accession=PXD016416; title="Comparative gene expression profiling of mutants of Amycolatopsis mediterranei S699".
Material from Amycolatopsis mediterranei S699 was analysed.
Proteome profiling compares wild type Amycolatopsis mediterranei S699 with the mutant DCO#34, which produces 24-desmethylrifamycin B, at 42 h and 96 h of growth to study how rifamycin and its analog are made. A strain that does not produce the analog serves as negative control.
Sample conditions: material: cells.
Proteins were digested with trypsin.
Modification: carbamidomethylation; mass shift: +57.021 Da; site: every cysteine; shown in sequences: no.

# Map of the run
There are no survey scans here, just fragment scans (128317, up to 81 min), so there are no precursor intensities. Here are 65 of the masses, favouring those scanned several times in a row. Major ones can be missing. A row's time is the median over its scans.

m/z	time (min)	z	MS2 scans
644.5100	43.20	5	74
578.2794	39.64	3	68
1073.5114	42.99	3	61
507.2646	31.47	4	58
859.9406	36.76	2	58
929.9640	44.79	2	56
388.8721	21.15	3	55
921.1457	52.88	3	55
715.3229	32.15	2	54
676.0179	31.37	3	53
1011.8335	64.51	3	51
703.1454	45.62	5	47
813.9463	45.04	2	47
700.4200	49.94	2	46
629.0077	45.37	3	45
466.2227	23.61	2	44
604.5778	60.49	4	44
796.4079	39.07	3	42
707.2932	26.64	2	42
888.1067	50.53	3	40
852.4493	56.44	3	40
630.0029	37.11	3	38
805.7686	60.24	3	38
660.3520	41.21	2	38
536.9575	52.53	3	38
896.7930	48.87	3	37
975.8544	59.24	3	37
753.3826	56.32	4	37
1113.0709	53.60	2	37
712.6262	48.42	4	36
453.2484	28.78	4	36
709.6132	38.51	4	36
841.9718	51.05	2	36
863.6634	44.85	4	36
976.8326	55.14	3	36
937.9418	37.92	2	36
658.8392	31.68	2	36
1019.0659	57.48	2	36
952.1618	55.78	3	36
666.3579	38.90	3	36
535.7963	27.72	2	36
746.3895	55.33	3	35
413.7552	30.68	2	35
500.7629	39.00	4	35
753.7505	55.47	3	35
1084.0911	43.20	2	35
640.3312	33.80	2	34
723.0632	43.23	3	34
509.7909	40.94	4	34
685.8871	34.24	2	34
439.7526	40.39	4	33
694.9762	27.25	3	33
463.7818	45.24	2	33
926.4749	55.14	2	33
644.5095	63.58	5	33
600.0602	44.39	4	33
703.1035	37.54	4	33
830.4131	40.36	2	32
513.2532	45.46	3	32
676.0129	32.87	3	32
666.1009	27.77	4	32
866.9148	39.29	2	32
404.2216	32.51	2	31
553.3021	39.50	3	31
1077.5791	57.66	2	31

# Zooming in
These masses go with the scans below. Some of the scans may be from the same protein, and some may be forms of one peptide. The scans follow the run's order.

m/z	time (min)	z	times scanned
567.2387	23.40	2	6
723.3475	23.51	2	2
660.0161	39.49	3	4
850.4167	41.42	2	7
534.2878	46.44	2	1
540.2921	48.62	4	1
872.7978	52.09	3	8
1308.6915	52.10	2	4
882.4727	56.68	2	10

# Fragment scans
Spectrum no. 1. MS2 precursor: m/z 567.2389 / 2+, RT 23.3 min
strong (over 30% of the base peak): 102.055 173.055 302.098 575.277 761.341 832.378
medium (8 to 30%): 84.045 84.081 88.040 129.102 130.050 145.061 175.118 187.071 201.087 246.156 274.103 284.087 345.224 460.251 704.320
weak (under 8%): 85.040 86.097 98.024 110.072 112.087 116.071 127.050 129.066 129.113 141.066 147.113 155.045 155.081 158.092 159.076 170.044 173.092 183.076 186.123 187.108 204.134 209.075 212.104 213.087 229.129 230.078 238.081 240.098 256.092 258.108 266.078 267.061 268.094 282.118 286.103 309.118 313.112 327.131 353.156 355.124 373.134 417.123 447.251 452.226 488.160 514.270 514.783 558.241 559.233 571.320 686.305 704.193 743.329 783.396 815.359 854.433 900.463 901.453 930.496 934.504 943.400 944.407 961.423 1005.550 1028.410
Explained peaks:
  84.045 immonium E-H2O
  88.040 a(1)
  102.055 immonium E
  112.087 immonium R-NH3
  129.066 internal AG
  129.113 immonium R
  145.061 a(2)
  155.045 b(2)-H2O
  158.092 y(1)-NH3
  159.076 internal GE-CO
  173.055 b(2)
  173.092 internal EA-CO
  175.118 y(1)
  183.076 internal EA-H2O
  187.071 internal GE
  201.087 internal EA
  229.129 y(2)-NH3
  240.098 internal GEA-H2O
  246.156 y(2)
  258.108 internal GEA
  274.103 a(3)
  284.087 b(3)-H2O
  302.098 b(3)
  345.224 y(3)
  355.124 b(4)-H2O
  373.134 b(4)
  417.123 internal GEDD
  460.251 y(4)
  575.277 y(5)
  686.305 y(6)-H2O
  704.320 y(6)
  743.329 y(7)-H2O
  761.341 y(7)
  815.359 y(8)-NH3
  832.378 y(8)
  961.423 y(9)
Match: DGEAGEDDVAR - 99%

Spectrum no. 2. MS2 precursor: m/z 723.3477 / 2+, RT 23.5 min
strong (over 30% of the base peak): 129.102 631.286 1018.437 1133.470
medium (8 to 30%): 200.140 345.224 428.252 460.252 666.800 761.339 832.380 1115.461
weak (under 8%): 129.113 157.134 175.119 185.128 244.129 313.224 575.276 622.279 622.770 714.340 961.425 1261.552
Relative to scan 1, this peptide measures about 312.22 Da heavier. The peaks in common include that scan's y(1), y(3), y(4), y(5), y(7), y(8) and y(9).
Explained peaks:
  129.113 immonium R
  157.134 a(2)
  175.119 y(1)
  185.128 b(2)
  200.140 internal AK
  244.129 internal KD
  313.224 b(3)
  345.224 y(3)
  428.252 b(4)
  460.252 y(4)
  575.276 y(5)
  622.279 y(12)-H2O(2+)
  622.770 y(12)-NH3(2+)
  631.286 y(12)(2+)
  666.800 y(13)(2+)
  714.340 precursor-H2O(2+)
  761.339 y(7)
  832.380 y(8)
  961.425 y(9)
  1018.437 y(10)
  1115.461 y(11)-H2O
  1133.470 y(11)
  1261.552 y(12)
Match: IAKDGEAGEDDVAR - 99%

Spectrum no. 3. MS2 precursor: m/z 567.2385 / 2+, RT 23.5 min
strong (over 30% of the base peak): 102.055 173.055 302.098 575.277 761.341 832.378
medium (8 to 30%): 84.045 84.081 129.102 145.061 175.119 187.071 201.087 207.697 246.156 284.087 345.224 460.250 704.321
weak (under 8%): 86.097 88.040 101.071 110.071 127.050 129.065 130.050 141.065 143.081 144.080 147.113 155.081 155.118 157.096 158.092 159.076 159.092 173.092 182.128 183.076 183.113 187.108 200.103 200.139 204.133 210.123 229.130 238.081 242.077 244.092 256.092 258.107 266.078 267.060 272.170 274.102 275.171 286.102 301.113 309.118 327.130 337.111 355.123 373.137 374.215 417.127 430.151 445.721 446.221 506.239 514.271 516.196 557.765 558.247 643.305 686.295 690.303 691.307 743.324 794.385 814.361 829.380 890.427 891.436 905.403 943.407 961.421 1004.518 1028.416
The same precursor as scan 1 and at about the same time. Recurring here: that scan's y(2), y(3), y(4), y(5), y(6), y(7), y(8) and y(9).
Explained peaks:
  84.045 immonium E-H2O
  88.040 a(1)
  101.071 internal AG-CO
  102.055 immonium E
  129.065 internal AG
  145.061 a(2)
  158.092 y(1)-NH3
  159.076 internal GE-CO
  173.055 b(2)
  173.092 internal EA-CO
  175.119 y(1)
  183.076 internal EA-H2O
  187.071 internal GE
  201.087 internal EA
  229.130 y(2)-NH3
  246.156 y(2)
  258.107 internal GEA
  274.102 a(3)
  284.087 b(3)-H2O
  302.098 b(3)
  345.224 y(3)
  355.123 b(4)-H2O
  373.137 b(4)
  417.127 internal GEDD
  430.151 b(5)
  460.250 y(4)
  558.247 y(5)-NH3
  575.277 y(5)
  704.321 y(6)
  743.324 y(7)-H2O
  761.341 y(7)
  814.361 y(8)-H2O
  832.378 y(8)
  943.407 y(9)-H2O
  961.421 y(9)
Match: DGEAGEDDVAR - 99%

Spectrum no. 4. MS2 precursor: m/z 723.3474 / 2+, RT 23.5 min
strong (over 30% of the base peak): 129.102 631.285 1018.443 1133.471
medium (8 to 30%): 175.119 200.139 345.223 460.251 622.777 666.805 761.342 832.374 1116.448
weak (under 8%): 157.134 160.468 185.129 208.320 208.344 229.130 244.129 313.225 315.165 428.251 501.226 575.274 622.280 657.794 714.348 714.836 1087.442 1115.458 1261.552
Same precursor as scan 2 and at about the same time. Recurring here: that scan's y(5), y(7), y(8), y(10), y(11), y(12), y(12)(2+) and y(13)(2+).
Explained peaks:
  157.134 a(2)
  175.119 y(1)
  185.129 b(2)
  200.139 internal AK
  229.130 y(2)-NH3
  244.129 internal KD
  313.225 b(3)
  315.165 internal AKD
  345.223 y(3)
  428.251 b(4)
  460.251 y(4)
  575.274 y(5)
  622.280 y(12)-H2O(2+)
  622.777 y(12)-NH3(2+)
  631.285 y(12)(2+)
  657.794 y(13)-H2O(2+)
  666.805 y(13)(2+)
  714.348 precursor-H2O(2+)
  714.836 precursor-NH3(2+)
  761.342 y(7)
  832.374 y(8)
  1018.443 y(10)
  1115.458 y(11)-H2O
  1116.448 y(11)-NH3
  1133.471 y(11)
  1261.552 y(12)
Match: IAKDGEAGEDDVAR - 99%

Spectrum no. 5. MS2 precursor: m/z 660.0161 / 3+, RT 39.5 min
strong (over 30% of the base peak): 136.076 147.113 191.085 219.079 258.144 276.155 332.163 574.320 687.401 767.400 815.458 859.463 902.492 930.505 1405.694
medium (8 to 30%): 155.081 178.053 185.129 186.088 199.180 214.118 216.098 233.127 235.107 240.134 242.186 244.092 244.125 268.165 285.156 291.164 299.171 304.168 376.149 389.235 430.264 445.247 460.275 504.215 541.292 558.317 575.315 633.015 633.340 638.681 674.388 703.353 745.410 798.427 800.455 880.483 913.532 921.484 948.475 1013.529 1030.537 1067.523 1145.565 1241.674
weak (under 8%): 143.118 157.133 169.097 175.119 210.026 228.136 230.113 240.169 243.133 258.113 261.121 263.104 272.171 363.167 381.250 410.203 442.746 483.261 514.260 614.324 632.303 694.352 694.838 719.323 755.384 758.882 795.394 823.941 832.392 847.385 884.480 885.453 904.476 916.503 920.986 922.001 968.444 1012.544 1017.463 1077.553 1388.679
Explained peaks:
  136.076 immonium Y
  147.113 y(1)
  155.081 b(2)-CH4SO
  157.133 internal AL-CO
  185.129 internal AL
  186.088 internal NA
  191.085 a(2)
  216.098 internal QS
  219.079 b(2)
  228.136 internal LN
  233.127 internal PY-CO
  242.186 internal IK
  243.133 internal IE
  244.092 internal DQ
  258.144 y(2)-H2O
  261.121 internal PY
  268.165 b(3)-CH4SO
  276.155 y(2)
  299.171 internal LNA
  304.168 a(3)
  332.163 b(3)
  376.149 internal PYD
  381.250 b(4)-CH4SO
  389.235 y(3)
  442.746 y(8)-H2O(2+)
  445.247 b(4)
  460.275 y(4)
  574.320 y(5)
  638.681 precursor-CH4SO(3+)
  687.401 y(6)
  694.352 b(12)-NH3(2+)
  694.838 y(12)-NH3(2+)
  703.353 y(12)(2+)
  758.882 y(13)-NH3(2+)
  767.400 y(13)(2+)
  795.394 b(14)(2+)
  798.427 y(7)-NH3
  815.458 y(7)
  823.941 y(14)(2+)
  880.483 y(15)(2+)
  884.480 y(8)-H2O
  885.453 y(8)-NH3
  902.492 y(8)
  948.475 b(8)
  1012.544 y(9)-H2O
  1013.529 y(9)-NH3
  1030.537 y(9)
  1145.565 y(10)
  1388.679 y(12)-NH3
  1405.694 y(12)
Match: M[+15.9949]ALIKPYDQSQLNAIEK - 99%
Probable second peptide in the scan: VNAYYKDNVLLEQPSVK/3 at m/z 660.69, with b(2) 214.118, b(3) 285.156, y(4) 430.264, y(8) 913.532, b(8) 968.444, y(11) 1241.674

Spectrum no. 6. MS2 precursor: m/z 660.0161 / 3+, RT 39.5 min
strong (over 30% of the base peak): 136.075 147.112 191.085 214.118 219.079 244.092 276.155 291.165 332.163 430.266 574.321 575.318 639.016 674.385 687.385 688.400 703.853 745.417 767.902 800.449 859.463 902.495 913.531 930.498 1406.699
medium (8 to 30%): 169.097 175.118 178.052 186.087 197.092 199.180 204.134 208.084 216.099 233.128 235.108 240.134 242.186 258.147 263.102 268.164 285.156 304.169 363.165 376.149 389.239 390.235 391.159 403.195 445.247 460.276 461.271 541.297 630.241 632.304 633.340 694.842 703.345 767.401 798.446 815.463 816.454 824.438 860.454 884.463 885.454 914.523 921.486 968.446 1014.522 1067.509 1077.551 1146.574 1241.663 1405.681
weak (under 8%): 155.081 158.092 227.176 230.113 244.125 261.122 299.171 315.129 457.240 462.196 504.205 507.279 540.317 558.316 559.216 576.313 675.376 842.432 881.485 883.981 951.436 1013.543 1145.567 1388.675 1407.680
The same precursor as scan 5 and at about the same time. Shared peaks include that scan's y(4), y(5), y(7), y(8), y(10), y(12), y(12)(2+) and y(13)(2+).
Explained peaks:
  136.075 immonium Y
  147.112 y(1)
  155.081 b(2)-CH4SO
  191.085 a(2)
  219.079 b(2)
  258.147 y(2)-H2O
  268.164 b(3)-CH4SO
  276.155 y(2)
  299.171 internal LNA
  304.169 a(3)
  332.163 b(3)
  376.149 internal PYD
  389.239 y(3)
  445.247 b(4)
  457.240 internal QSQL
  460.276 y(4)
  504.205 internal PYDQ
  574.321 y(5)
  694.842 y(12)-NH3(2+)
  703.345 y(12)(2+)
  767.401 y(13)(2+)
  798.446 y(7)-NH3
  815.463 y(7)
  885.454 y(8)-NH3
  902.495 y(8)
  1145.567 y(10)
  1388.675 y(12)-NH3
  1405.681 y(12)
Match: M[+15.9949]ALIKPYDQSQLNAIEK - 99%
Probable second peptide in the scan: GADFANAVNAVSGK/2 at m/z 660.83, with y(2) 204.134, b(3) 244.092, y(3) 291.165, y(4) 390.235, b(4) 391.159, y(5) 461.271, b(5) 462.196, y(6) 575.318, y(7) 674.385, y(8) 745.417, y(9) 859.463, y(10) 930.498

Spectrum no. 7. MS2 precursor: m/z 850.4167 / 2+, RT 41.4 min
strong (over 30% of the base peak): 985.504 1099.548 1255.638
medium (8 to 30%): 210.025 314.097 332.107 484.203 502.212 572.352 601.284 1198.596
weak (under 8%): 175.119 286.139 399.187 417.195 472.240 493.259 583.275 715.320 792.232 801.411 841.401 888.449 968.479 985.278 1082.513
Explained peaks:
  175.119 y(1)
  286.139 internal DLG
  314.097 b(3)-H2O
  332.107 b(3)
  484.203 b(5)-H2O
  493.259 y(9)(2+)
  502.212 b(5)
  572.352 y(5)
  583.275 b(6)-H2O
  601.284 b(6)
  715.320 b(7)
  801.411 y(7)
  841.401 precursor-H2O(2+)
  888.449 y(8)
  968.479 y(9)-NH3
  985.504 y(9)
  1082.513 y(10)-NH3
  1099.548 y(10)
  1198.596 y(11)
  1255.638 y(12)
Match: ESDLGVNPSNDGQVIR - 99%

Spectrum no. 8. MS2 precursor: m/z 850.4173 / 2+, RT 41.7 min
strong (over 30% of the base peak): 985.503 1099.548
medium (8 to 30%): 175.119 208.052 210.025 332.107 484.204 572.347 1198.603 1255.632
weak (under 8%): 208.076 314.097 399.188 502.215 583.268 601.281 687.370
Same precursor as scan 7 and at about the same time. The peaks in common include scan 7's b(5), b(6), y(1), y(5), y(9), y(10), y(11) and y(12).
Explained peaks:
  175.119 y(1)
  314.097 b(3)-H2O
  332.107 b(3)
  484.204 b(5)-H2O
  502.215 b(5)
  572.347 y(5)
  583.268 b(6)-H2O
  601.281 b(6)
  687.370 y(6)
  985.503 y(9)
  1099.548 y(10)
  1198.603 y(11)
  1255.632 y(12)
Match: ESDLGVNPSNDGQVIR - 99%

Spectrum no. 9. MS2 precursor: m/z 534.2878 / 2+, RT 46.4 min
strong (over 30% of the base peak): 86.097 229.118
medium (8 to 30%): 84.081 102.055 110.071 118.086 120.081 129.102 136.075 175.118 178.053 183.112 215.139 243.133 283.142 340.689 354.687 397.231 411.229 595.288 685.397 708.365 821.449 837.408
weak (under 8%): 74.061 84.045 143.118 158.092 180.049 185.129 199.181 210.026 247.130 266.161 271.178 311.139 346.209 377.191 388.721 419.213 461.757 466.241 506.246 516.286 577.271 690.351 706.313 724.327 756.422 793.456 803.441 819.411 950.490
Explained peaks:
  84.045 immonium E-H2O
  84.081 immonium K-NH3
  86.097 immonium L/I
  102.055 immonium E
  110.071 immonium H
  118.086 y(1)
  215.139 internal EL-CO
  229.118 y(2)-H2O
  243.133 internal EL
  247.130 y(2)
  266.161 b(2)
  354.687 b(6)(2+)
  377.191 b(3)-H2O
  411.229 b(7)(2+)
  466.241 b(4)
  577.271 b(5)-H2O
  595.288 b(5)
  690.351 b(6)-H2O
  708.365 b(6)
  793.456 a(7)
  803.441 b(7)-H2O
  821.449 b(7)
  950.490 b(8)
Match: HKEAELLEV - 90%

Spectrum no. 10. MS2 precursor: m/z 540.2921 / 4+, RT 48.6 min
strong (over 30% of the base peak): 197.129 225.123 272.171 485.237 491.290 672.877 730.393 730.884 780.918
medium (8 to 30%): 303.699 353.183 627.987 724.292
Explained peaks:
  225.123 b(2)-H2O
  353.183 b(3)-H2O
  485.237 b(4)
  491.290 y(8)(2+)
  672.877 y(11)(2+)
  730.393 y(12)(2+)
  780.918 y(13)(2+)
Match: ELQNLTDTYVHKVDELIK - 90%

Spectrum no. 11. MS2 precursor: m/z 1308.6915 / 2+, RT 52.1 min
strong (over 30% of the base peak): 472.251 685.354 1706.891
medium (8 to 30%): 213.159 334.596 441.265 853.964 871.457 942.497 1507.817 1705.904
Explained peaks:
  213.159 b(2)
  441.265 b(4)
  472.251 y(4)
  685.354 y(6)
  871.457 y(8)
  942.497 y(9)
  1507.817 y(14)
  1705.904 y(16)
Match: IVVEYYGSPTPLNQLASVNVPEAR - 90%

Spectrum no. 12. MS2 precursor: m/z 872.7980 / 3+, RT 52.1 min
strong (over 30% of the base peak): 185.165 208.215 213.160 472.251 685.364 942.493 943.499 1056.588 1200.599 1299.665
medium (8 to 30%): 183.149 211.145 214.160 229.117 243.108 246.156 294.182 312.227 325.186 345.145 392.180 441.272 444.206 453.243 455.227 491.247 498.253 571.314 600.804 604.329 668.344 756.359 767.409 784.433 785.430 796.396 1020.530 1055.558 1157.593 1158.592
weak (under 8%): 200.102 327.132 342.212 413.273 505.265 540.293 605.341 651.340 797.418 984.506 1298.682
Same neutral mass as scan 11, at another charge and at about the same time. The peaks in common include scan 11's b(2), b(4), y(4), y(6) and y(9).
Explained peaks:
  183.149 internal PL-CO
  185.165 a(2)
  211.145 internal PL
  213.160 b(2)
  229.117 internal VE
  243.108 internal NQ
  246.156 y(2)
  312.227 b(3)
  325.186 internal PLN
  327.132 internal YY
  392.180 internal VEY
  413.273 a(4)
  441.272 b(4)
  453.243 internal PLNQ
  455.227 y(4)-NH3
  472.251 y(4)
  491.247 internal VVEY
  571.314 y(5)
  604.329 b(5)
  668.344 y(6)-NH3
  685.364 y(6)
  767.409 b(6)
  784.433 y(7)
  942.493 y(9)
  943.499 y(9) M+1
Match: IVVEYYGSPTPLNQLASVNVPEAR - 90%

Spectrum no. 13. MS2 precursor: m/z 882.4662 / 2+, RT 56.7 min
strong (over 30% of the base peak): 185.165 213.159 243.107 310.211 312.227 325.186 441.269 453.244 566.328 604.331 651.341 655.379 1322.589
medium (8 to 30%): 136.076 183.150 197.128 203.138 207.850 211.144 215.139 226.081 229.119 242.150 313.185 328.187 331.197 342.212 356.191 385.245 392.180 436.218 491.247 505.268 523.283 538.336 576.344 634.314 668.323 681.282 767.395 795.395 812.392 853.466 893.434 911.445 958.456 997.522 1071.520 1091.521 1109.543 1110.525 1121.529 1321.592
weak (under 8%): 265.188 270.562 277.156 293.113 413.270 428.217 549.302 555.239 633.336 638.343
Compared with scan 11, the neutral mass is about 852.45 Da lighter. The peaks in common include that scan's b(2) and b(4). Shifted by that mass: scan 11's y(14) to 655.379 (y(6) here), y(16) to 853.466 (y(8) here).
Explained peaks:
  136.076 immonium Y
  185.165 a(2)
  203.138 y(2)
  213.159 b(2)
  312.227 b(3)
  313.185 y(3)-H2O
  325.186 internal PLN
  328.187 internal VVE
  331.197 y(3)
  356.191 internal LNQ
  392.180 internal VEY
  428.217 y(4)-NH3
  441.269 b(4)
  453.244 internal PLNQ
  491.247 internal VVEY
  523.283 internal PTPLN
  555.239 internal VEYY
  566.328 internal PLNQL
  604.331 b(5)
  638.343 y(6)-NH3
  651.341 internal PTPLNQ
  655.379 y(6)
  767.395 b(6)
  853.466 y(8)
  893.434 b(8)-H2O
  911.445 b(8)
  997.522 y(10)
  1091.521 b(10)-H2O
  1109.543 b(10)
Match: IVVEYYGSPTPLNQLA - 99%

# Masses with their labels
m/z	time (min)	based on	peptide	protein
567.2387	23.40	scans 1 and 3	DGEAGEDDVAR	frr
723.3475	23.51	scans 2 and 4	IAKDGEAGEDDVAR	frr
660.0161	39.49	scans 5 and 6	M[+15.9949]ALIKPYDQSQLNAIEK	frr
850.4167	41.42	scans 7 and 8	ESDLGVNPSNDGQVIR	frr
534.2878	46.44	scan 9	HKEAELLEV	frr
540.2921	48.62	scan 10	ELQNLTDTYVHKVDELIK	frr
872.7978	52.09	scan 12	IVVEYYGSPTPLNQLASVNVPEAR	frr
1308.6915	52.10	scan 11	IVVEYYGSPTPLNQLASVNVPEAR	frr
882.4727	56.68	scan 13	IVVEYYGSPTPLNQLA	frr

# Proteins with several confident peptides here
- Scans 1, 2, 3, 4, 5, 6, 7, 8, 9, 10, 11, 12 and 13: 8 peptides of Ribosome-recycling factor (frr, A0A9R0NTW1). These scans cover residues 40-80, 84-99, 142-155 and 159-185 of its 185 residues.